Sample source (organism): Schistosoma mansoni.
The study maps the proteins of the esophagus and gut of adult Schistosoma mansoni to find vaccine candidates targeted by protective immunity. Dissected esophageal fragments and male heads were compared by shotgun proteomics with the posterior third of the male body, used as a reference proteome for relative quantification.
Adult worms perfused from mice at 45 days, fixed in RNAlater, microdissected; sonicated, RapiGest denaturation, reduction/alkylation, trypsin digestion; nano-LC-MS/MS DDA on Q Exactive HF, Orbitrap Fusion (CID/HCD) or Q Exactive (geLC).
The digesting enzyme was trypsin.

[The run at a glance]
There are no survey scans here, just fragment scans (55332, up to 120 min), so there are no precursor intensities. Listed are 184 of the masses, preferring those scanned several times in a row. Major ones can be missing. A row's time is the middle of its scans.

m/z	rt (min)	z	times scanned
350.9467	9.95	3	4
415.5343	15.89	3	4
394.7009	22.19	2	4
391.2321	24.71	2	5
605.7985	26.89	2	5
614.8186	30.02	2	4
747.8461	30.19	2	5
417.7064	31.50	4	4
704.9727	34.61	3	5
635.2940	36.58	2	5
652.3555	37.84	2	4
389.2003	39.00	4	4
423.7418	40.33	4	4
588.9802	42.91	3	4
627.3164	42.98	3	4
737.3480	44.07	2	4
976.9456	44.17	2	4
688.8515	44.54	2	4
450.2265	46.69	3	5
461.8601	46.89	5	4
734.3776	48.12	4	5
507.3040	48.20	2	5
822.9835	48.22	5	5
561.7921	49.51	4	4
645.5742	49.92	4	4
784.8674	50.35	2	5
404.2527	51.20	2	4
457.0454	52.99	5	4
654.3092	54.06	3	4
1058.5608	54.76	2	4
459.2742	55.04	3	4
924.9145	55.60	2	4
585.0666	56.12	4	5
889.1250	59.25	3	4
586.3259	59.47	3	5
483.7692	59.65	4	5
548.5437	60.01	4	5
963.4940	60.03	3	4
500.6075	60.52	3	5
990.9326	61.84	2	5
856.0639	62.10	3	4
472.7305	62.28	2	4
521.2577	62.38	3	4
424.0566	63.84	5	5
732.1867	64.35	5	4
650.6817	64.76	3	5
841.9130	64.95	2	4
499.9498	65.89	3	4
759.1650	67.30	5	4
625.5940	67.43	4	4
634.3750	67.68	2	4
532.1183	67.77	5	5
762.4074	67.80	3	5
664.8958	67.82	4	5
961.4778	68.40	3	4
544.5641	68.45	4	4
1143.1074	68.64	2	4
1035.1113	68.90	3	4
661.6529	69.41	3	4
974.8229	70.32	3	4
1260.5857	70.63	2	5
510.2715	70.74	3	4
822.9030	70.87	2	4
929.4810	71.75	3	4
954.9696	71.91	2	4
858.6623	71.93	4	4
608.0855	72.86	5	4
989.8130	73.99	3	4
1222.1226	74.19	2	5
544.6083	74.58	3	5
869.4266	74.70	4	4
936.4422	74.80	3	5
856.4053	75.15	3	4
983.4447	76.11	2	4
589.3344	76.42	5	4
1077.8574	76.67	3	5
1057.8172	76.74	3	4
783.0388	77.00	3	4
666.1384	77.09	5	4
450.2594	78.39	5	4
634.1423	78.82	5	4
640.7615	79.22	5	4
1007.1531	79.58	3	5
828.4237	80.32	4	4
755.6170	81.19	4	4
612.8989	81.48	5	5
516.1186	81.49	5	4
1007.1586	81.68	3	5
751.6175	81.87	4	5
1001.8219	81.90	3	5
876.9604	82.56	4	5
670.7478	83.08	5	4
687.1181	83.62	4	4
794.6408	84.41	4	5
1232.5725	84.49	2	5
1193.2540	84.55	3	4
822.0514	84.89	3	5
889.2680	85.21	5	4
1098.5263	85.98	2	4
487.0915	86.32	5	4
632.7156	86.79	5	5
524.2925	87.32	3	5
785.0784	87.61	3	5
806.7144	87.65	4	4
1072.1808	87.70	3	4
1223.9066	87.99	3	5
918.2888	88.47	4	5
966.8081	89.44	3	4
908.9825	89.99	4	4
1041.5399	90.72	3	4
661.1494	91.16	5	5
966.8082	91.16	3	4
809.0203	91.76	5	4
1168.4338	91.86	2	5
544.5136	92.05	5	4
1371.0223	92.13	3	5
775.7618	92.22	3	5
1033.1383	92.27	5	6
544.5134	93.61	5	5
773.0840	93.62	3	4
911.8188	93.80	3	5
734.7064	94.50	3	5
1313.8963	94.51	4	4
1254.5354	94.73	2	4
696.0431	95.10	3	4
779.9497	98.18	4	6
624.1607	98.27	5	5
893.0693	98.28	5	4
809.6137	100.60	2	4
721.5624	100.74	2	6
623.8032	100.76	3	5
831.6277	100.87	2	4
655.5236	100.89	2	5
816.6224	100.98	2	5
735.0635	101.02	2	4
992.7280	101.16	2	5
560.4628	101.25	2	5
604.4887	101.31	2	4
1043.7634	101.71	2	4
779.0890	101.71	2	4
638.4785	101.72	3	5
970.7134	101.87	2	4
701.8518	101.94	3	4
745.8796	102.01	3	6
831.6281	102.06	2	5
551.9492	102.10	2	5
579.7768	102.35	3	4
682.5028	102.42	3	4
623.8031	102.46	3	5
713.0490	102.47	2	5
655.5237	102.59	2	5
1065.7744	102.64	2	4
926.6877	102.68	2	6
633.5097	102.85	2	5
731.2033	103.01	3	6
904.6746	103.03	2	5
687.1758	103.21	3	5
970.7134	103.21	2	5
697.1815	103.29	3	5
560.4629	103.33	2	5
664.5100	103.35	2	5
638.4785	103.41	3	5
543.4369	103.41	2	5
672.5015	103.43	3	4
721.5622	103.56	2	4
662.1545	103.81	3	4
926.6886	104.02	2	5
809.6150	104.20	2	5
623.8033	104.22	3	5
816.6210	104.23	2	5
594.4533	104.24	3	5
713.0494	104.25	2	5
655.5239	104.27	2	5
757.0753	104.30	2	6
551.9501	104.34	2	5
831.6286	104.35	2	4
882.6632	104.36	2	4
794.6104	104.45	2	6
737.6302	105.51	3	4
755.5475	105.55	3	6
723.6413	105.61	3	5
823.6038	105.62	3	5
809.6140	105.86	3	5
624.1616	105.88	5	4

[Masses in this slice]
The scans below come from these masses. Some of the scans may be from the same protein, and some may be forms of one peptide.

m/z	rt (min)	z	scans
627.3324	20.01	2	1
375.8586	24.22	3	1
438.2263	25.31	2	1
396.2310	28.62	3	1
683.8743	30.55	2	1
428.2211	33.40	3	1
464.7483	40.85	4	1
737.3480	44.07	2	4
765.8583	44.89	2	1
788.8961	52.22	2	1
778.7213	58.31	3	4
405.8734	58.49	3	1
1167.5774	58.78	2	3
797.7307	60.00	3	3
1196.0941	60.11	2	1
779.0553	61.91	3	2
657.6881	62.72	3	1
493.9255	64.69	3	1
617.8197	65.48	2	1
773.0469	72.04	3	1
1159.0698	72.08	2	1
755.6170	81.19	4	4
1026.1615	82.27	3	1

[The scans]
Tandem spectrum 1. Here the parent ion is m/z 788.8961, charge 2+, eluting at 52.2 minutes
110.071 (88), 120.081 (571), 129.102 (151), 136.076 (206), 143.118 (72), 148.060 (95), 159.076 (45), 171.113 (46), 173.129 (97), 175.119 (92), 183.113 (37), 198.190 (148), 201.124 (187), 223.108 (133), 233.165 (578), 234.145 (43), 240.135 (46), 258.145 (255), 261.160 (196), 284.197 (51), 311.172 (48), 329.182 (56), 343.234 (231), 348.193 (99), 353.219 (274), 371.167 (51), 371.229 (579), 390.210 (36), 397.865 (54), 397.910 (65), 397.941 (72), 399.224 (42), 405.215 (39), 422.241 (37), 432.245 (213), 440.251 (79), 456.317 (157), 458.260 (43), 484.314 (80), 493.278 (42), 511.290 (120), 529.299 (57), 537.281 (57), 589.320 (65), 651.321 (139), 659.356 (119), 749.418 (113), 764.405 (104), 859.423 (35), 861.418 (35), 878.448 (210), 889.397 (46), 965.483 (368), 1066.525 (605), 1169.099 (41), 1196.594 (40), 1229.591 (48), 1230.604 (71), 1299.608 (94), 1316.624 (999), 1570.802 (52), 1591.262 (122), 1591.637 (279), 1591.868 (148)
Peptide: FISYTSNLNFSQR
Assignment confidence: confident, 99%
Source protein: TPR_REGION domain-containing protein (A0A3Q0KUD7)
Peaks accounted for:
- y(1), 175.119
- y(3), 390.210
- y(4), 537.281
- y(5), 651.321
- y(6), 764.405
- y(7), 878.448
- y(8), 965.483
- y(9), 1066.525
- y(10), 1229.591
- y(11), 1316.624
- b(2), 261.160
- b(3), 348.193
- y(7)-NH3, 861.418
- y(11)-NH3, 1299.608
- a(2), 233.165
- int(IS-CO), 173.129
- int(IS-H2O), 183.113
- int(IS), 201.124
- immonium F, 120.081
- immonium Y, 136.076
- y(10) iso1, 1230.604

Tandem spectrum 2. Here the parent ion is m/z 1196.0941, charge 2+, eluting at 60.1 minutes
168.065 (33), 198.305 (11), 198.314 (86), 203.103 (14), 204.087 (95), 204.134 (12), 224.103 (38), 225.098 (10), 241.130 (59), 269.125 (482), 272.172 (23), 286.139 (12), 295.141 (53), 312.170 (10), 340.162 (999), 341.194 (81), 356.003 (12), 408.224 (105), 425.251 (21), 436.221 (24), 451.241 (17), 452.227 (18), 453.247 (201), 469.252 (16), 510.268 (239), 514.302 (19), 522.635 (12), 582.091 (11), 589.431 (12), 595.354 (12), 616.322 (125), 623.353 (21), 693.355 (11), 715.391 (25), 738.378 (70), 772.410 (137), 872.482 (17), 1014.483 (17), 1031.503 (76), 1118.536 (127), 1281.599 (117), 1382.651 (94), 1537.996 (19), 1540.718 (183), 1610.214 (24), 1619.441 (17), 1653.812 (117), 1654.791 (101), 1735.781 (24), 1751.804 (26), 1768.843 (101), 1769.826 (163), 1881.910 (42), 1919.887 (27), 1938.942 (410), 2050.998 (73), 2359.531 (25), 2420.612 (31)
Peptide: (cam)-PNAIGIDLGTTYSC(cam)VGVFQHGK
Assignment confidence: likely, 70%
Source protein: Heat shock 70 kDa protein homolog (P08418), if the peptide is right
Peaks accounted for:
- y(2), 204.134
- y(3), 341.194
- y(4), 469.252
- y(5), 616.322
- y(6), 715.391
- y(7), 772.410
- y(9), 1031.503
- y(10), 1118.536
- y(11), 1281.599
- y(12), 1382.651
- y(14), 1540.718
- y(15), 1653.812
- y(16), 1768.843
- y(17), 1881.910
- y(18), 1938.942
- b(2), 269.125
- b(3), 340.162
- b(4), 453.247
- b(5), 510.268
- b(6), 623.353
- b(7), 738.378
- b(19), 2050.998
- y(4)-H2O, 451.241
- y(4)-NH3, 452.227
- y(9)-NH3, 1014.483
- y(16)-NH3, 1751.804
- b(4)-NH3, 436.221
- a(2), 241.130
- a(3), 312.170
- a(4), 425.251
- a(6), 595.354
- int(TT), 203.103
- int(GID), 286.139

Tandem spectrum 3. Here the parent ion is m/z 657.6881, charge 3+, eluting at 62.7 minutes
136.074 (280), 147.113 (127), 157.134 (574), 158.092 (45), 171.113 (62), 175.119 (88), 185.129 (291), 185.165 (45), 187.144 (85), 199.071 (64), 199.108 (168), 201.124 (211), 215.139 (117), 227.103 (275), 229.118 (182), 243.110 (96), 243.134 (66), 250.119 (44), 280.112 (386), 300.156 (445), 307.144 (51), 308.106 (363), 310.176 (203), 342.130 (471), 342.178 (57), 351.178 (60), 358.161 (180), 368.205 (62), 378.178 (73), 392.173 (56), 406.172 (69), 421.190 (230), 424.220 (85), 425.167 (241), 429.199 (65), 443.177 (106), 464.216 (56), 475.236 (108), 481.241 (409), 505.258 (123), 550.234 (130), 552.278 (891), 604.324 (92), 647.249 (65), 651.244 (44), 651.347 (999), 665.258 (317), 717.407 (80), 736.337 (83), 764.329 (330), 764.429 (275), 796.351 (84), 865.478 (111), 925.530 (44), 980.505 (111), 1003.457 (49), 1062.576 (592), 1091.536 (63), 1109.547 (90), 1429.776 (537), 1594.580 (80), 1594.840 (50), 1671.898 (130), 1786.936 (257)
Peptide: ALDLEPNRPFTLVLC(cam)GR
Assignment confidence: confident, 99%
Source protein: TPR_REGION domain-containing protein (A0A3Q0KUD7)
Peaks accounted for:
- y(1), 175.119
- y(3), 392.173
- y(4), 505.258
- y(5), 604.324
- y(6), 717.407
- y(9), 1062.576
- y(12), 1429.776
- y(14), 1671.898
- y(15), 1786.936
- b(2), 185.129
- b(3), 300.156
- y(1)-NH3, 158.092
- a(2), 157.134
- int(DLE), 358.161
- int(PNR), 368.205
Probably mixed in: C(cam)FLEDVPEDTLVAGNYK (3+, m/z 657.31): y(1) 147.113, b(2) 308.106, y(2) 310.176, b(3) 421.190, y(3) 424.220, y(4) 481.241, b(4) 550.234, y(5) 552.278, y(6) 651.347, b(5) 665.258, b(6) 764.329, y(7) 764.429, y(8) 865.478, y(9) 980.505, y(10) 1109.547

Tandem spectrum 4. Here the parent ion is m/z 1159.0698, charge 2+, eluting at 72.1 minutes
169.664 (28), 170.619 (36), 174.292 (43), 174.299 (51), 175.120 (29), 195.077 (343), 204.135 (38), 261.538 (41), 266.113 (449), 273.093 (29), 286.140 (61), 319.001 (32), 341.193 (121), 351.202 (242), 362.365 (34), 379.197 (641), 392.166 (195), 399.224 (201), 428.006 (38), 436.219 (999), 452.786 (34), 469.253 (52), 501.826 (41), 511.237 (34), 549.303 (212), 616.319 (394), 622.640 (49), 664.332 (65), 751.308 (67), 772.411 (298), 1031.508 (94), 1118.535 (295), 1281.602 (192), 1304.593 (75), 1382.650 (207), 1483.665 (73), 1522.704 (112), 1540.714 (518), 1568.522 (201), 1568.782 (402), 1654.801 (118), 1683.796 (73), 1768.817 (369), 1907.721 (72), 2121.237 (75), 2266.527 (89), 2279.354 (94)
Peptide: PN(-nh3)AIGIDLGTTYSC(cam)VGVFQHGK
Assignment confidence: likely, 75%
Source protein: Heat shock 70 kDa protein homolog (P08418), if the peptide is right
Peaks accounted for:
- y(2), 204.135
- y(3), 341.193
- y(4), 469.253
- y(5), 616.319
- y(7), 772.411
- y(9), 1031.508
- y(10), 1118.535
- y(11), 1281.602
- y(12), 1382.650
- y(14), 1540.714
- y(16), 1768.817
- b(2), 195.077
- b(3), 266.113
- b(4), 379.197
- b(5), 436.219
- b(6), 549.303
- b(7), 664.332
- y(14)-H2O, 1522.704
- b(17)-H2O, 1683.796
- a(4), 351.202
- int(GID), 286.140
- int(IGID), 399.224

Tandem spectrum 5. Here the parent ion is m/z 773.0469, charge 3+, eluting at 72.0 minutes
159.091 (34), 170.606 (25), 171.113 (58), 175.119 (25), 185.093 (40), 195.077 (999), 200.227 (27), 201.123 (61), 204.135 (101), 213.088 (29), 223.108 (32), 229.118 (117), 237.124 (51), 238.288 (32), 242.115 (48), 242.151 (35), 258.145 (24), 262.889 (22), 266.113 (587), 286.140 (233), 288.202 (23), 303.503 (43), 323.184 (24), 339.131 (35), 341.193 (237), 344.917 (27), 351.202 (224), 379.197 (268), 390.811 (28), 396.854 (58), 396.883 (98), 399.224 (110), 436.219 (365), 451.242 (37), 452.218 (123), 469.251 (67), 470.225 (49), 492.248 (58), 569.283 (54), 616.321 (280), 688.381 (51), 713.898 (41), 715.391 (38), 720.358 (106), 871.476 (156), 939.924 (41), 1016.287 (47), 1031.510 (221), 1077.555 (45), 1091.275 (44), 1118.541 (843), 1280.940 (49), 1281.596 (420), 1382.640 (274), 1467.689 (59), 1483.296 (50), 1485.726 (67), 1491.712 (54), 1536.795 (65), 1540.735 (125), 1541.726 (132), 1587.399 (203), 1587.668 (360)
Peptide: PN(-nh3)AIGIDLGTTYSC(cam)VGVFQHGK
Assignment confidence: likely, 75%
Source protein: Heat shock 70 kDa protein homolog (P08418), if the peptide is right
Peaks accounted for:
- y(2), 204.135
- y(3), 341.193
- y(4), 469.251
- y(5), 616.321
- y(6), 715.391
- y(8), 871.476
- y(9), 1031.510
- y(10), 1118.541
- y(11), 1281.596
- y(12), 1382.640
- y(14), 1540.735
- b(2), 195.077
- b(3), 266.113
- b(4), 379.197
- b(5), 436.219
- y(3)-H2O, 323.184
- y(4)-H2O, 451.242
- a(4), 351.202
- int(IG), 171.113
- int(ID-CO), 201.123
- int(ID), 229.118
- int(AIG), 242.151
- int(GID), 286.140
- int(IGID), 399.224
- y(14) iso1, 1541.726

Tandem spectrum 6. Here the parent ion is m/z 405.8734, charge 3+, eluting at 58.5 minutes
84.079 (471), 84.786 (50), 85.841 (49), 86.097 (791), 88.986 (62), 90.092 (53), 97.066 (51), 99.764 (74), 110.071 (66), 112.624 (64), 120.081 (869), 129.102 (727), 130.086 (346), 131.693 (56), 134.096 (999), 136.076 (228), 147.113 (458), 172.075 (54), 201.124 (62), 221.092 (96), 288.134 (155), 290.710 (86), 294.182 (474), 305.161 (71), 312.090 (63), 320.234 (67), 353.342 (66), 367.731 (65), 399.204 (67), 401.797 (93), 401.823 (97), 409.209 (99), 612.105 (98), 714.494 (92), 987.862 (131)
Peptide: unassigned

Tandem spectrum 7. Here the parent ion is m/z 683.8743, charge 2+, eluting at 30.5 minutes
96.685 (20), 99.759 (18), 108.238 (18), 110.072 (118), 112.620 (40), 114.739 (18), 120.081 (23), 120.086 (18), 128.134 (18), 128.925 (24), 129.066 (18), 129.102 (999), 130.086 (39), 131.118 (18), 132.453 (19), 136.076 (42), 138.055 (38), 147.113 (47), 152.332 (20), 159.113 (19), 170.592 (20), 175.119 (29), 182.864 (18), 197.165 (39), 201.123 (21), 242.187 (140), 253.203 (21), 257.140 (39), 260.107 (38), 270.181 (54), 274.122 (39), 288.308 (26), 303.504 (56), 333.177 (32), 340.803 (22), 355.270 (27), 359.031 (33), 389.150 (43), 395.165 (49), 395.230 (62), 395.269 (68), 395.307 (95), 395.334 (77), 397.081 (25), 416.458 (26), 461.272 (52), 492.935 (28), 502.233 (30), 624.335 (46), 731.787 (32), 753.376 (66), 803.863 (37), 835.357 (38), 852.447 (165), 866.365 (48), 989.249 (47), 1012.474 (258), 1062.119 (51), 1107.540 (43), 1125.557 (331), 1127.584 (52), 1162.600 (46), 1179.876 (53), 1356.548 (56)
Peptide: LKIC(cam)VEYKGEK
Assignment confidence: confident, 99%
Source protein: Heat shock 70 kDa protein homolog (P08418)
Peaks accounted for:
- y(1), 147.113
- y(3), 333.177
- y(4), 461.272
- y(5), 624.335
- y(6), 753.376
- y(7), 852.447
- y(8), 1012.474
- y(9), 1125.557
- b(2), 242.187
- b(3), 355.270
- y(1)-H2O, 129.102
- y(1)-NH3, 130.086
- int(C(cam)VE), 389.150
- int(IC(cam)VE), 502.233
- immonium Y, 136.076

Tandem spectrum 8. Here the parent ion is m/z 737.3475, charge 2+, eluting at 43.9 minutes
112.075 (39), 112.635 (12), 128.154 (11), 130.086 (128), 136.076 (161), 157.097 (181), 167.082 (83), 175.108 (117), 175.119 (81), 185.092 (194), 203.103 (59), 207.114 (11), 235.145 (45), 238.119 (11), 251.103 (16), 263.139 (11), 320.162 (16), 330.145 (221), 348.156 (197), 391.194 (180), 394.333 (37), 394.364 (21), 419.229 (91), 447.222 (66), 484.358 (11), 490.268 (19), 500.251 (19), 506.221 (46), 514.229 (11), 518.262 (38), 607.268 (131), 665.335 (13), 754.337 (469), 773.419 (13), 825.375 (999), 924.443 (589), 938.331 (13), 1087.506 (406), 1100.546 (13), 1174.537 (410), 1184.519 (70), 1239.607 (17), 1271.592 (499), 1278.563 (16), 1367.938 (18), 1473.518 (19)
Peptide: TTPSYVAFTDSER
Assignment confidence: confident, 99%
Source protein: Heat shock 70 kDa protein homolog (P08418)
Peaks accounted for:
- y(1), 175.119
- y(3), 391.194
- y(4), 506.221
- y(5), 607.268
- y(6), 754.337
- y(7), 825.375
- y(8), 924.443
- y(9), 1087.506
- y(10), 1174.537
- y(11), 1271.592
- b(2), 203.103
- b(2)-H2O, 185.092
- a(2), 175.108
- int(YV-CO), 235.145
- int(SY), 251.103
- int(YV), 263.139
- int(AFT), 320.162
- int(PSY-H2O), 330.145
- int(PSY), 348.156
- int(VAFT), 419.229
- int(PSYV), 447.222
- int(PSYVA), 518.262
- immonium Y, 136.076

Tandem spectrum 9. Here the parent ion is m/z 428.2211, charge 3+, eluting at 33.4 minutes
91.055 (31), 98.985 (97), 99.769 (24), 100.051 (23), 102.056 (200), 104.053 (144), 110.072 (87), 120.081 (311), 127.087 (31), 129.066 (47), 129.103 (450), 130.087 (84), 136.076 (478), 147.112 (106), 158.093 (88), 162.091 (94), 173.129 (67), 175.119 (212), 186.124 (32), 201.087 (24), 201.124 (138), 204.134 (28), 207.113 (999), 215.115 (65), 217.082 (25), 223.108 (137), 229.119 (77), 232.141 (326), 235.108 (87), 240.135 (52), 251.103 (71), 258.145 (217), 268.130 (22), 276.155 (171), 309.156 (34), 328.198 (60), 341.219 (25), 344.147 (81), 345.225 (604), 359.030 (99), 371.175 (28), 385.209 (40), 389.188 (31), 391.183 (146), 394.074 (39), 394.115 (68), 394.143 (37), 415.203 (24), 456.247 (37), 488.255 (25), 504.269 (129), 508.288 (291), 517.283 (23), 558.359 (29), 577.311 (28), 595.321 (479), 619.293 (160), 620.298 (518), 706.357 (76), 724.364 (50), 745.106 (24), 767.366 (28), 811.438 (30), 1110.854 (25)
Peptide: MKEVAESYLGR
Assignment confidence: confident, 98%
Source protein: Heat shock 70 kDa protein homolog (P08418)
Peaks accounted for:
- y(1), 175.119
- y(2), 232.141
- y(3), 345.225
- y(4), 508.288
- y(5), 595.321
- y(6), 724.364
- b(3), 389.188
- b(4), 488.255
- y(1)-NH3, 158.093
- y(2)-NH3, 215.115
- y(3)-NH3, 328.198
- y(5)-H2O, 577.311
- y(6)-H2O, 706.357
- b(3)-H2O, 371.175
- immonium E, 102.056
- immonium M, 104.053
- immonium Y, 136.076

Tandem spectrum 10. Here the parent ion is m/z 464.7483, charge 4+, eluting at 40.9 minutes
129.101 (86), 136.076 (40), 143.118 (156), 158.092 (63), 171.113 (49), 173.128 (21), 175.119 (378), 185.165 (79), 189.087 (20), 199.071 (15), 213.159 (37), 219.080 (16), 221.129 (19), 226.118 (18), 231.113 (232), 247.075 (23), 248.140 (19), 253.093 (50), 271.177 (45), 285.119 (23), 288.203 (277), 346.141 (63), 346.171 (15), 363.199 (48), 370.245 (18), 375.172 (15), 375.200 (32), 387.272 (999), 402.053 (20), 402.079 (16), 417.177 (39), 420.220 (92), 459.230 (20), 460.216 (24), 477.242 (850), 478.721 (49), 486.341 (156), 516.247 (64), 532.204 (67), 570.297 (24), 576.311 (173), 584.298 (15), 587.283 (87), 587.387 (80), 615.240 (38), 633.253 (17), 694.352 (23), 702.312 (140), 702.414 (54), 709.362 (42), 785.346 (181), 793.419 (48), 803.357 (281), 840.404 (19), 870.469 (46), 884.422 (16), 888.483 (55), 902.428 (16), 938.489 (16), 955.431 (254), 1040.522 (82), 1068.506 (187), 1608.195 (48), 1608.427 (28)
Peptide: MDKSQIHDIVLVGGSTR
Assignment confidence: confident, 99%
Source protein: Heat shock 70 kDa protein homolog (P08418)
Peaks accounted for:
- y(1), 175.119
- y(3), 363.199
- y(4), 420.220
- y(5), 477.242
- y(6), 576.311
- b(2), 247.075
- b(3), 375.172
- b(7), 840.404
- b(8), 955.431
- b(9), 1068.506
- b(10)^2+, 584.298
- y(1)-NH3, 158.092
- y(3)-NH3, 346.171
- y(5)-H2O, 459.230
- y(5)-NH3, 460.216
- a(2), 219.080
- a(9), 1040.522

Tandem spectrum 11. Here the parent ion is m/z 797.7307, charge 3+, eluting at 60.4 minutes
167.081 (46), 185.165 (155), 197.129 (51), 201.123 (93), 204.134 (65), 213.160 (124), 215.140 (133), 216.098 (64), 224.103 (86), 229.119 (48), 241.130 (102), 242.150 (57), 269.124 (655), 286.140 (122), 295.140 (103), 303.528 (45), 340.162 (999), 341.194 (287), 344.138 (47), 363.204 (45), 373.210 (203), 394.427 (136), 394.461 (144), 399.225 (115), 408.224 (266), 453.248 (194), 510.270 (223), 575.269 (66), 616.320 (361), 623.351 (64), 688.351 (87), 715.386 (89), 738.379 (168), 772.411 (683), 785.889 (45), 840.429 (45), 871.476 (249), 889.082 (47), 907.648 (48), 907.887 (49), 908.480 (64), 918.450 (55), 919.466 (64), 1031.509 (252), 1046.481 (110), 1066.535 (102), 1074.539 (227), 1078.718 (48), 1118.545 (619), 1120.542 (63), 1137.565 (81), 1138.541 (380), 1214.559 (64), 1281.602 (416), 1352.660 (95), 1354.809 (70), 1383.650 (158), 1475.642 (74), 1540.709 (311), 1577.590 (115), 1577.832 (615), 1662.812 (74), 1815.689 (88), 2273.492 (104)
Peptide: (cam)-PNAIGIDLGTTYSC(cam)VGVFQHGK
Assignment confidence: likely, 75%
Source protein: Heat shock 70 kDa protein homolog (P08418), if the peptide is right
Peaks accounted for:
- y(2), 204.134
- y(3), 341.194
- y(5), 616.320
- y(6), 715.386
- y(7), 772.411
- y(8), 871.476
- y(9), 1031.509
- y(10), 1118.545
- y(11), 1281.602
- y(14), 1540.709
- b(2), 269.124
- b(3), 340.162
- b(4), 453.248
- b(5), 510.270
- b(6), 623.351
- b(7), 738.379
- b(9), 908.480
- a(2), 241.130
- int(ID-CO), 201.123
- int(ID), 229.119
- int(AIG), 242.150
- int(GID), 286.140
- int(LGTT), 373.210
- int(IGID), 399.225

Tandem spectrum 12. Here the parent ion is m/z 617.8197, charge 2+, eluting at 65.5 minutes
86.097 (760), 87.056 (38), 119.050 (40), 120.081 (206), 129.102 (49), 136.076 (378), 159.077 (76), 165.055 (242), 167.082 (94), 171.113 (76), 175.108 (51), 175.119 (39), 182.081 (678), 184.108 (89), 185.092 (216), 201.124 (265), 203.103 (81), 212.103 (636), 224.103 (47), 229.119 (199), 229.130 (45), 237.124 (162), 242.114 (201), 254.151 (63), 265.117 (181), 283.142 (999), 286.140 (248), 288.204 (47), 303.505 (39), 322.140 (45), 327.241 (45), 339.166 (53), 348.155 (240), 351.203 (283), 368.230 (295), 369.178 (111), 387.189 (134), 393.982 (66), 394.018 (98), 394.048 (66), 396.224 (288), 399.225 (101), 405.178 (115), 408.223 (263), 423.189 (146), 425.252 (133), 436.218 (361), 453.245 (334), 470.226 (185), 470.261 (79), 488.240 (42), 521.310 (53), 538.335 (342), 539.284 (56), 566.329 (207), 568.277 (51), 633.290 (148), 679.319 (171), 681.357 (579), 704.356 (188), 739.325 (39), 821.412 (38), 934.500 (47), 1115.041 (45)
Peptide: PNAIGIDLGTTY
Assignment confidence: confident, 99%
Source protein: Heat shock 70 kDa protein homolog (P08418)
Peaks accounted for:
- y(1), 182.081
- b(2), 212.103
- b(3), 283.142
- b(4), 396.224
- b(5), 453.245
- b(6), 566.329
- b(7), 681.357
- y(2)-H2O, 265.117
- y(4)-H2O, 423.189
- b(5)-NH3, 436.218
- b(10)-H2O, 934.500
- a(2), 184.108
- a(4), 368.230
- a(5), 425.252
- a(6), 538.335
- int(GT), 159.077
- int(IG), 171.113
- int(TT-CO), 175.108
- int(TT-H2O), 185.092
- int(ID-CO), 201.124
- int(TT), 203.103
- int(ID), 229.119
- int(GID), 286.140
- int(DLGT), 387.189
- int(IGID), 399.225
- immonium L/I, 86.097
- immonium N, 87.056
- immonium Y, 136.076

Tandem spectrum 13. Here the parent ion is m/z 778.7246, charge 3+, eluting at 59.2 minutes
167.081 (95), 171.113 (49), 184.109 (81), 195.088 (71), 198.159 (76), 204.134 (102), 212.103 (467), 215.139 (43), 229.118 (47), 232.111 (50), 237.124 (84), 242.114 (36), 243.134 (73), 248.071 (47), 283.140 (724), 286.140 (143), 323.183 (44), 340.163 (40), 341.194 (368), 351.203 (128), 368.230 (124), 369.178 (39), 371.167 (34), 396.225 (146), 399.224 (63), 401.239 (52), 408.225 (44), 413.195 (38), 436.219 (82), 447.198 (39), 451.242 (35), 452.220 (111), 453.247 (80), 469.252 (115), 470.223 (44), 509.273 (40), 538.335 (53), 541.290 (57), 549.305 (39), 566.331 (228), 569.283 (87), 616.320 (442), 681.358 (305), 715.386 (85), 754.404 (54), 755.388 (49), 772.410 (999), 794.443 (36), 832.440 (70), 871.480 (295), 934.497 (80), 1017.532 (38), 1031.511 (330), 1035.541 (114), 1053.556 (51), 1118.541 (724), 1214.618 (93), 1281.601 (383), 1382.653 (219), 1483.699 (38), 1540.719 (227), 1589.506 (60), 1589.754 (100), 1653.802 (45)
Relative to scan 12, this peptide measures about 1099.53 Da heavier. Recurring here: scan 12's b(2), b(3), b(4), b(5), b(6) and b(7). Moved by the same mass: that scan's y(1) to 1281.601 (y(11) here).
Peptide: PNAIGIDLGTTYSC(cam)VGVFQHGK
Assignment confidence: confident, 99%
Source protein: Heat shock 70 kDa protein homolog (P08418)
Peaks accounted for:
- y(2), 204.134
- y(3), 341.194
- y(4), 469.252
- y(5), 616.320
- y(6), 715.386
- y(7), 772.410
- y(8), 871.480
- y(9), 1031.511
- y(10), 1118.541
- y(11), 1281.601
- y(12), 1382.653
- y(13), 1483.699
- y(14), 1540.719
- y(15), 1653.802
- b(2), 212.103
- b(3), 283.140
- b(4), 396.225
- b(5), 453.247
- b(6), 566.331
- b(7), 681.358
- b(8), 794.443
- b(11), 1053.556
- y(3)-H2O, 323.183
- y(4)-H2O, 451.242
- y(7)-NH3, 755.388
- b(5)-NH3, 436.219
- b(6)-NH3, 549.305
- b(10)-H2O, 934.497
- b(11)-H2O, 1035.541
- a(2), 184.109
- a(4), 368.230
- a(6), 538.335
- int(IG), 171.113
- int(HG), 195.088
- int(ID), 229.118
- int(SC(cam)), 248.071
- int(GID), 286.140
- int(IGID), 399.224
- int(FQH), 413.195

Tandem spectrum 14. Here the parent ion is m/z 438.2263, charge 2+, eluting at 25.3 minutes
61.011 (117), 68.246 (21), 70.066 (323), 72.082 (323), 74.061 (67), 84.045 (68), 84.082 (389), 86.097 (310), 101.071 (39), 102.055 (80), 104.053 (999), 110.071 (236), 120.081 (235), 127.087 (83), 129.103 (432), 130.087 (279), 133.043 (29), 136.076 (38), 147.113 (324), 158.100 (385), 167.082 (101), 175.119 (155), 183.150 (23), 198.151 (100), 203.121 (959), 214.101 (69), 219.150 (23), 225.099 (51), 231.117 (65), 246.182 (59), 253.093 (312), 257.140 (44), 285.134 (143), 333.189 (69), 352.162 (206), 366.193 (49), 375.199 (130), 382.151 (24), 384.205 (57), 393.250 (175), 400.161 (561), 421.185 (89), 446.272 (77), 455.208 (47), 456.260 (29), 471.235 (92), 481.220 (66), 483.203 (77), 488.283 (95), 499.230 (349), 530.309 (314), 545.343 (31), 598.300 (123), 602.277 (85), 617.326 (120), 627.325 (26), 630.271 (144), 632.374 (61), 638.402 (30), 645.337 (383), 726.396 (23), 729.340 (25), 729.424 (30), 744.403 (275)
Peptide: MVDHFVK
Assignment confidence: confident, 99%
Source protein: Heat shock 70 kDa protein homolog (P08418)
Peaks accounted for:
- y(1), 147.113
- y(2), 246.182
- y(3), 393.250
- y(4), 530.309
- y(5), 645.337
- y(6), 744.403
- b(2), 231.117
- b(4), 483.203
- b(5), 630.271
- b(6), 729.340
- y(1)-H2O, 129.103
- y(1)-NH3, 130.087
- y(5)-H2O, 627.325
- y(6)-H2O, 726.396
- a(2), 203.121
- a(4), 455.208
- a(5), 602.277
- int(DH-CO), 225.099
- int(DH), 253.093
- int(HF-CO), 257.140
- int(HF), 285.134
- int(VDH), 352.162
- int(HFV), 384.205
- int(DHF), 400.161
- int(VDHF), 499.230
- immonium V, 72.082
- immonium K-NH3, 84.082
- immonium M, 104.053
- immonium H, 110.071
- immonium F, 120.081

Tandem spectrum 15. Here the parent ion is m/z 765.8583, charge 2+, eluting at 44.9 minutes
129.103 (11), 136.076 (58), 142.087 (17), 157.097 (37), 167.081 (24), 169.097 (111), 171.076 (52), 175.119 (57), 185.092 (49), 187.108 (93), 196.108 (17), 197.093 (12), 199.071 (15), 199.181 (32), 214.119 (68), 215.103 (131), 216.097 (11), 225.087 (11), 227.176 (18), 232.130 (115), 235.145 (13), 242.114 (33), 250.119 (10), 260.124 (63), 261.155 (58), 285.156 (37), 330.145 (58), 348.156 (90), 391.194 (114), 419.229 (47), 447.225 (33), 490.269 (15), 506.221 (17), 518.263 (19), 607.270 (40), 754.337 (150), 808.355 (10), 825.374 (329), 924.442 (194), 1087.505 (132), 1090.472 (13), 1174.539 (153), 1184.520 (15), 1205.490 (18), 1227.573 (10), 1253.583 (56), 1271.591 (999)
Against scan 8, this peptide measures about 57.02 Da heavier. Shared peaks include that scan's y(1), y(3), y(4), y(6), y(7), y(9), y(10) and y(11). Shifted by that mass: scan 8's b(2) to 260.124.
Peptide: (cam)-TTPSYVAFTDSER
Assignment confidence: likely, 65%
Source protein: Heat shock 70 kDa protein homolog (P08418), if the peptide is right
Peaks accounted for:
- y(1), 175.119
- y(3), 391.194
- y(4), 506.221
- y(6), 754.337
- y(7), 825.374
- y(9), 1087.505
- y(10), 1174.539
- y(11), 1271.591
- b(2), 260.124
- b(5), 607.270
- b(8), 924.442
- y(7)-NH3, 808.355
- y(11)-H2O, 1253.583
- b(2)-H2O, 242.114
- a(2), 232.130
- int(PS-CO), 157.097
- int(PS-H2O), 167.081
- int(PS), 185.092
- int(PSY-H2O), 330.145
- int(PSY), 348.156
- int(VAFT), 419.229
- int(PSYV), 447.225
- int(PSYVA), 518.263
- immonium Y, 136.076

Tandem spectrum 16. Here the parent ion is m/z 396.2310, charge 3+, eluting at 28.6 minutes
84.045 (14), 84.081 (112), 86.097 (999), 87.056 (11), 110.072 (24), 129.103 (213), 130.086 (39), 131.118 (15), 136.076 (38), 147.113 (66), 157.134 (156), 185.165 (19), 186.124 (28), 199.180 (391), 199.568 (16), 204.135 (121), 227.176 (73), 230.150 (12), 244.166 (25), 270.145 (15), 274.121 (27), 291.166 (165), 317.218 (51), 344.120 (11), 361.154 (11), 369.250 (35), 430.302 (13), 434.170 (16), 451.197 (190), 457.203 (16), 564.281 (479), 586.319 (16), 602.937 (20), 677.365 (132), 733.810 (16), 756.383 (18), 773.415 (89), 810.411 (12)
Peptide: ALTKDNNLLGK
Assignment confidence: confident, 99%
Source protein: Heat shock 70 kDa protein homolog (P08418)
Peaks accounted for:
- y(1), 147.113
- y(2), 204.135
- y(3), 317.218
- y(4), 430.302
- y(7), 773.415
- y(1)-H2O, 129.103
- y(1)-NH3, 130.086
- y(2)-H2O, 186.124
- y(7)-NH3, 756.383
- a(2), 157.134
- int(LL-CO), 199.180
- int(LL), 227.176
- int(TK), 230.150
- int(DNN), 344.120
- int(DNNL), 457.203
- immonium K-NH3, 84.081
- immonium L/I, 86.097
- immonium N, 87.056

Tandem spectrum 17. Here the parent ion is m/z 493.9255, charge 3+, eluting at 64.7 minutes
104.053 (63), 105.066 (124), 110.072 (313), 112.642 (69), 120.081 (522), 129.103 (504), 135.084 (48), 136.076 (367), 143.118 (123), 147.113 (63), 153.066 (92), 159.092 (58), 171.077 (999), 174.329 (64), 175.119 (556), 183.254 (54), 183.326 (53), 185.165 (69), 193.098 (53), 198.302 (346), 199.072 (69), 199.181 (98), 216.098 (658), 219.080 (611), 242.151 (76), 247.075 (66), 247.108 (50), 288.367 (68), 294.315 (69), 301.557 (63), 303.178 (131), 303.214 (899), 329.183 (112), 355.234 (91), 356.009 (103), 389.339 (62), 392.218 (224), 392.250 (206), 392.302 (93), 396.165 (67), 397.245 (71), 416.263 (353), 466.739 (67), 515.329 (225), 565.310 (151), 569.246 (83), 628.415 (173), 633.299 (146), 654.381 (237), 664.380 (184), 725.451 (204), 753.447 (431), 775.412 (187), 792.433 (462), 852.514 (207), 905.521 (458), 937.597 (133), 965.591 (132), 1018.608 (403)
Peptide: DMSQLIQVFDKR
Assignment confidence: confident, 99%
Source protein: TPR_REGION domain-containing protein (A0A3Q0KUD7)
Peaks accounted for:
- y(1), 175.119
- y(2), 303.214
- y(4), 565.310
- y(5), 664.380
- y(6), 792.433
- y(7), 905.521
- y(8), 1018.608
- b(2), 247.075
- y(6)-NH3, 775.412
- a(2), 219.080
- int(SQL), 329.183
- int(QLI), 355.234
- immonium M, 104.053
- immonium F, 120.081

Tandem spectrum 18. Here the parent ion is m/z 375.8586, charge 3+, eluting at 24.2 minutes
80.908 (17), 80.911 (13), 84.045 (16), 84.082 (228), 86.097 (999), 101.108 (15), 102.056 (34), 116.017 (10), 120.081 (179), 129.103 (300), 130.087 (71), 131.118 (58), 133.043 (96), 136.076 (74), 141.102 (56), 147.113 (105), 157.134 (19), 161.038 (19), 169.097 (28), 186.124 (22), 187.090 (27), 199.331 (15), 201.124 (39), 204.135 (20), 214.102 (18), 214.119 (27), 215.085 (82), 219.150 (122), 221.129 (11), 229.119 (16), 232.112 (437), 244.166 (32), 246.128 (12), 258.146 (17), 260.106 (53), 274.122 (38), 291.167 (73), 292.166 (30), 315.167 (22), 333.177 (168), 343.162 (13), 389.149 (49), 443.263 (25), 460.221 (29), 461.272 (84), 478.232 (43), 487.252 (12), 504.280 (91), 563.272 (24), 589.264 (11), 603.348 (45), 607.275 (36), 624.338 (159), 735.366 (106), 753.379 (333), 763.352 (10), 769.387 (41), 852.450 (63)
Compared with scan 7, the neutral mass is about 241.18 Da lighter. Recurring here: that scan's y(1), y(3), y(4), y(5), y(6) and y(7).
Peptide: IC(cam)VEYKGEK
Assignment confidence: confident, 99%
Source protein: Heat shock 70 kDa protein homolog (P08418)
Peaks accounted for:
- y(1), 147.113
- y(3), 333.177
- y(4), 461.272
- y(5), 624.338
- y(6), 753.379
- y(7), 852.450
- b(2), 274.122
- y(1)-H2O, 129.103
- y(1)-NH3, 130.087
- y(2)-H2O, 258.146
- y(3)-H2O, 315.167
- y(4)-H2O, 443.263
- y(6)-H2O, 735.366
- a(2), 246.128
- int(KG), 186.124
- int(VE-CO), 201.124
- int(VE), 229.119
- int(C(cam)V-CO), 232.112
- int(C(cam)V), 260.106
- int(YK), 292.166
- int(C(cam)VE), 389.149
- int(EYKG), 478.232
- immonium E-H2O, 84.045
- immonium K-NH3, 84.082
- immonium L/I, 86.097
- immonium K, 101.108
- immonium E, 102.056
- immonium C(cam), 133.043
- immonium Y, 136.076

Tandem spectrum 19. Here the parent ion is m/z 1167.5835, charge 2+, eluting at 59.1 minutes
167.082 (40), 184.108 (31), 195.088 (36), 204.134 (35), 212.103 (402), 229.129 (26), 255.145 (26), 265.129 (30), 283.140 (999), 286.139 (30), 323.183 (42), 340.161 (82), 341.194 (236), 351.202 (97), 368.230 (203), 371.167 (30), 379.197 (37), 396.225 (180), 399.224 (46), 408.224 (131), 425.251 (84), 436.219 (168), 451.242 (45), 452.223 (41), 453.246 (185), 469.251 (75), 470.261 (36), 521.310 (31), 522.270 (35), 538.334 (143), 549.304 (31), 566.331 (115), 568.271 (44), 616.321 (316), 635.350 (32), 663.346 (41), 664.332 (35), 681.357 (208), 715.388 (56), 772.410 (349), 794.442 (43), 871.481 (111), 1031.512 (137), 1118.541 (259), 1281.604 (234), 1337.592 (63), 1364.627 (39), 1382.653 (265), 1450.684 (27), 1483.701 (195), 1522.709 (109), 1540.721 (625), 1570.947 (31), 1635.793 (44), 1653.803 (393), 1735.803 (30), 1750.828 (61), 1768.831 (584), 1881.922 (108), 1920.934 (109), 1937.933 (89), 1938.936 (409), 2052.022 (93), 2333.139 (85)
The same neutral mass as scan 13, in a different charge state and at about the same time. Recurring here: that scan's y(8), y(9), y(10), y(11), y(12), y(13), y(14) and y(15).
Peptide: PNAIGIDLGTTYSC(cam)VGVFQHGK
Assignment confidence: possible, 60%
Runners-up: NPAIGIDLGTTYSC(cam)VGVFQHGK - possible, 40%
Source protein: Heat shock 70 kDa protein homolog (P08418), if the peptide is right
Peaks accounted for (first sequence):
- y(2), 204.134
- y(3), 341.194
- y(4), 469.251
- y(5), 616.321
- y(6), 715.388
- y(7), 772.410
- y(8), 871.481
- y(9), 1031.512
- y(10), 1118.541
- y(11), 1281.604
- y(12), 1382.653
- y(13), 1483.701
- y(14), 1540.721
- y(15), 1653.803
- y(16), 1768.831
- y(17), 1881.922
- y(18), 1938.936
- y(19), 2052.022
- b(2), 212.103
- b(3), 283.140
- b(4), 396.225
- b(5), 453.246
- b(6), 566.331
- b(7), 681.357
- b(8), 794.442
- y(3)-H2O, 323.183
- y(4)-H2O, 451.242
- y(4)-NH3, 452.223
- y(14)-H2O, 1522.709
- y(15)-H2O, 1635.793
- y(16)-H2O, 1750.828
- y(18)-H2O, 1920.934
- b(3)-H2O, 265.129
- b(4)-NH3, 379.197
- b(5)-NH3, 436.219
- b(6)-NH3, 549.304
- b(7)-H2O, 663.346
- b(7)-NH3, 664.332
- a(2), 184.108
- a(3), 255.145
- a(4), 368.230
- a(5), 425.251
- a(6), 538.334
- int(HG), 195.088
- int(GID), 286.139
- int(IGID), 399.224

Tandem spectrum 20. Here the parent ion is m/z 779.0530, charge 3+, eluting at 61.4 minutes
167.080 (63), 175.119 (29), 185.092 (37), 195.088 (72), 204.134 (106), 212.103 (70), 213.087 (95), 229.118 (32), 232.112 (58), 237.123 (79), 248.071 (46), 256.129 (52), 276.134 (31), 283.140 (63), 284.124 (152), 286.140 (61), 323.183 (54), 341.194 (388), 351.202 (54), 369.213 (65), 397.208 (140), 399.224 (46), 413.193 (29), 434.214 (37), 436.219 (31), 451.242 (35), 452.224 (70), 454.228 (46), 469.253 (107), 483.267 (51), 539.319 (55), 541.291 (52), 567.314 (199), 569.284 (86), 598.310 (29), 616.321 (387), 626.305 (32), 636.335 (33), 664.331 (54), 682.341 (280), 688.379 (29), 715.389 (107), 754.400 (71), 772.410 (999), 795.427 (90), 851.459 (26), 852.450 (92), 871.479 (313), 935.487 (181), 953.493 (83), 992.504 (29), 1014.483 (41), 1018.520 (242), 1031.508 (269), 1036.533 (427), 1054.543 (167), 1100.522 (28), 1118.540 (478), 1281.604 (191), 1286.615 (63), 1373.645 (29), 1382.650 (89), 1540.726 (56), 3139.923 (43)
Relative to scan 13, the neutral mass is about 0.99 Da heavier. Shared peaks include scan 13's y(6), y(7), y(8), y(9), y(10), y(11), y(12) and y(14). Shifted by that mass: that scan's b(2) to 213.087, b(3) to 284.124, b(4) to 397.208, b(5) to 454.228, b(6) to 567.314.
Peptide: PN(deam)AIGIDLGTTYSC(cam)VGVFQHGK
Assignment confidence: probable, 95%
Source protein: Heat shock 70 kDa protein homolog (P08418)
Peaks accounted for:
- y(2), 204.134
- y(3), 341.194
- y(4), 469.253
- y(5), 616.321
- y(6), 715.389
- y(7), 772.410
- y(8), 871.479
- y(9), 1031.508
- y(10), 1118.540
- y(11), 1281.604
- y(12), 1382.650
- y(14), 1540.726
- b(2), 213.087
- b(3), 284.124
- b(4), 397.208
- b(5), 454.228
- b(6), 567.314
- b(7), 682.341
- b(8), 795.427
- b(9), 852.450
- b(10), 953.493
- b(11), 1054.543
- y(3)-H2O, 323.183
- y(4)-H2O, 451.242
- y(4)-NH3, 452.224
- y(9)-NH3, 1014.483
- y(10)-H2O, 1100.522
- b(5)-H2O, 436.219
- b(7)-H2O, 664.331
- b(10)-H2O, 935.487
- b(11)-H2O, 1036.533
- b(13)-H2O, 1286.615
- a(2), 185.092
- a(3), 256.129
- a(4), 369.213
- a(6), 539.319
- int(HG), 195.088
- int(ID), 229.118
- int(SC(cam)), 248.071
- int(FQ), 276.134
- int(GID), 286.140
- int(IGID), 399.224
- int(FQH), 413.193

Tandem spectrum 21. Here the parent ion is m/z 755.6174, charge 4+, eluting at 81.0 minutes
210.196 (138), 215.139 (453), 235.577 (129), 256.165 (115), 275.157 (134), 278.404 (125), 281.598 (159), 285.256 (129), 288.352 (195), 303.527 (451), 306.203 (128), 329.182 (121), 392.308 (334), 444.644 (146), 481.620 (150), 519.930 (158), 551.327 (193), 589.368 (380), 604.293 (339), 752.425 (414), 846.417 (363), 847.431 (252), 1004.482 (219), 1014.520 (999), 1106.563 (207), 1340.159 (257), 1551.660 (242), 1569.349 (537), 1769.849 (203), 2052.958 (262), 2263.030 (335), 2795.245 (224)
Peptide: TLSSSAQTNLEIDSLC(cam)DGIDFYTVITR
Assignment confidence: possible, 60%
Source protein: a variant or close relative of Heat shock 70 kDa protein homolog (P08418), if the peptide is right
Peaks accounted for:
- y(5), 589.368
- y(6), 752.425
- y(8), 1014.520
- b(2), 215.139
- int(TNL), 329.182

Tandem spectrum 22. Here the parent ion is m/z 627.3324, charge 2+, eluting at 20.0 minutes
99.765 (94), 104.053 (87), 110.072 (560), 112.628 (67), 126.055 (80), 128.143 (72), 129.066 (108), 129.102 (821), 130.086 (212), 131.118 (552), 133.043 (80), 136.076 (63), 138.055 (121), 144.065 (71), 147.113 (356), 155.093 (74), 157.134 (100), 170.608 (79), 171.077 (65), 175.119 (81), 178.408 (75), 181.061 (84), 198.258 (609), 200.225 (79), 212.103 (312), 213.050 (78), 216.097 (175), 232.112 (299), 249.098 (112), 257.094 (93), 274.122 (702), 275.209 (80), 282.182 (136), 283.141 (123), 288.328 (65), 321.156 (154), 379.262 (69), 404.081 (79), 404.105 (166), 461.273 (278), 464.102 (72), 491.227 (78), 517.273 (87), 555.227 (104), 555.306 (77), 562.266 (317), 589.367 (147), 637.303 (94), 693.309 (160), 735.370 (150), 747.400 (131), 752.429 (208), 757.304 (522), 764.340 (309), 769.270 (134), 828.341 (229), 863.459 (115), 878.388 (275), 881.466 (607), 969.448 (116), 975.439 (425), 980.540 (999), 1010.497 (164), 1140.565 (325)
Against scan 18, this peptide measures about 128.10 Da heavier. Recurring here: scan 18's b(2) and y(1). Moved by the same mass: that scan's y(3) to 461.273 (y(4) here), y(4) to 589.367 (y(5) here), y(5) to 752.429 (y(6) here), y(6) to 881.466 (y(7) here), y(7) to 980.540 (y(8) here).
Peptide: IC(cam)VEYKGEKK
Assignment confidence: confident, 99%
Source protein: Heat shock 70 kDa protein homolog (P08418)
Peaks accounted for:
- y(1), 147.113
- y(2), 275.209
- y(4), 461.273
- y(5), 589.367
- y(6), 752.429
- y(7), 881.466
- y(8), 980.540
- y(9), 1140.565
- b(2), 274.122
- y(1)-H2O, 129.102
- y(1)-NH3, 130.086
- y(7)-H2O, 863.459
- immonium C(cam), 133.043
- immonium Y, 136.076

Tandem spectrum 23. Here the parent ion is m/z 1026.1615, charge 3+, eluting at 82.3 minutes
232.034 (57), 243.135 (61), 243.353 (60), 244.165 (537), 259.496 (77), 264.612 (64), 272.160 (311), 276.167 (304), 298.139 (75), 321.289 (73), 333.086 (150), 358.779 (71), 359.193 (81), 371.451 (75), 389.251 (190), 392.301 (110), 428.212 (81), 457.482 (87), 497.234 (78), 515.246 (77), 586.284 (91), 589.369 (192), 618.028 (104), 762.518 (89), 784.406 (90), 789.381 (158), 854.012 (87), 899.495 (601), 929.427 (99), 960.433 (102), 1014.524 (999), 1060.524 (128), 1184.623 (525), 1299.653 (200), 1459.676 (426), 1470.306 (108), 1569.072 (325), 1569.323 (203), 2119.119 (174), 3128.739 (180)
Peptide: (cam)-TLSSSAQTNLEIDSLC(cam)DGIDFYTVITR
Assignment confidence: unlikely, 35%
Source protein: a variant or close relative of Heat shock 70 kDa protein homolog (P08418), if the peptide is right
Peaks accounted for:
- y(2), 276.167
- y(3), 389.251
- y(5), 589.369
- y(7), 899.495
- y(8), 1014.524
- y(10), 1184.623
- y(11), 1299.653
- y(12), 1459.676
- b(2), 272.160
- b(3), 359.193
- b(10), 1060.524
- b(4)-H2O, 428.212
- b(5)-H2O, 515.246
- b(6)-H2O, 586.284
- b(9)-H2O, 929.427
- a(2), 244.165
- int(LE), 243.135
- int(C(cam)DG), 333.086

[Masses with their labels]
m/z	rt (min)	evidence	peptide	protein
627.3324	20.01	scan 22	IC(cam)VEYKGEKK	Heat shock 70 kDa protein homolog (P08418)
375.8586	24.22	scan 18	IC(cam)VEYKGEK	Heat shock 70 kDa protein homolog (P08418)
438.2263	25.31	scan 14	MVDHFVK	Heat shock 70 kDa protein homolog (P08418)
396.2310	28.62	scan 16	ALTKDNNLLGK	Heat shock 70 kDa protein homolog (P08418)
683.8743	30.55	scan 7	LKIC(cam)VEYKGEK	Heat shock 70 kDa protein homolog (P08418)
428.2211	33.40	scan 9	MKEVAESYLGR	Heat shock 70 kDa protein homolog (P08418)
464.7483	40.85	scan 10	MDKSQIHDIVLVGGSTR	Heat shock 70 kDa protein homolog (P08418)
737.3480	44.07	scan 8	TTPSYVAFTDSER	Heat shock 70 kDa protein homolog (P08418)
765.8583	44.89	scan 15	(cam)-TTPSYVAFTDSER (uncertain)	Heat shock 70 kDa protein homolog (P08418), if the peptide is right
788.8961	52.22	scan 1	FISYTSNLNFSQR	TPR_REGION domain-containing protein (A0A3Q0KUD7)
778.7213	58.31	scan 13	PNAIGIDLGTTYSC(cam)VGVFQHGK	Heat shock 70 kDa protein homolog (P08418)
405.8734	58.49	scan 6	unassigned	-
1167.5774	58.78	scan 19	PNAIGIDLGTTYSC(cam)VGVFQHGK (uncertain)	Heat shock 70 kDa protein homolog (P08418), if the peptide is right
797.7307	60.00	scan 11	(cam)-PNAIGIDLGTTYSC(cam)VGVFQHGK (uncertain)	Heat shock 70 kDa protein homolog (P08418), if the peptide is right
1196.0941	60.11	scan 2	(cam)-PNAIGIDLGTTYSC(cam)VGVFQHGK (uncertain)	Heat shock 70 kDa protein homolog (P08418), if the peptide is right
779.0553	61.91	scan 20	PN(deam)AIGIDLGTTYSC(cam)VGVFQHGK	Heat shock 70 kDa protein homolog (P08418)
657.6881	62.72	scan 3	ALDLEPNRPFTLVLC(cam)GR	TPR_REGION domain-containing protein (A0A3Q0KUD7)
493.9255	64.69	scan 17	DMSQLIQVFDKR	TPR_REGION domain-containing protein (A0A3Q0KUD7)
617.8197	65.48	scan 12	PNAIGIDLGTTY	Heat shock 70 kDa protein homolog (P08418)
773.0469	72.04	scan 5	PN(-nh3)AIGIDLGTTYSC(cam)VGVFQHGK (uncertain)	Heat shock 70 kDa protein homolog (P08418), if the peptide is right
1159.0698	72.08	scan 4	PN(-nh3)AIGIDLGTTYSC(cam)VGVFQHGK (uncertain)	Heat shock 70 kDa protein homolog (P08418), if the peptide is right
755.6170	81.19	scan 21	TLSSSAQTNLEIDSLC(cam)DGIDFYTVITR (uncertain)	a variant or close relative of Heat shock 70 kDa protein homolog (P08418), if the peptide is right
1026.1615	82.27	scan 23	(cam)-TLSSSAQTNLEIDSLC(cam)DGIDFYTVITR (only a guess)	a variant or close relative of Heat shock 70 kDa protein homolog (P08418), if the peptide is right

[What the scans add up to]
- Scans 1, 3 and 17: 3 peptides of TPR_REGION domain-containing protein (A0A3Q0KUD7). These scans cover residues 346-358, 696-712 and 1179-1190 of its 1640 residues.
- Scans 7, 8, 9, 10, 12, 13, 14, 16, 18, 20 and 22: 10 peptides of Heat shock 70 kDa protein homolog (P08418). These scans cover residues 2-23, 35-47, 99-110, 125-135, 235-241, 324-340 and 446-456 of its 637 residues. Scans 2, 4, 5, 11, 15, 19, 21 and 23 may belong here too.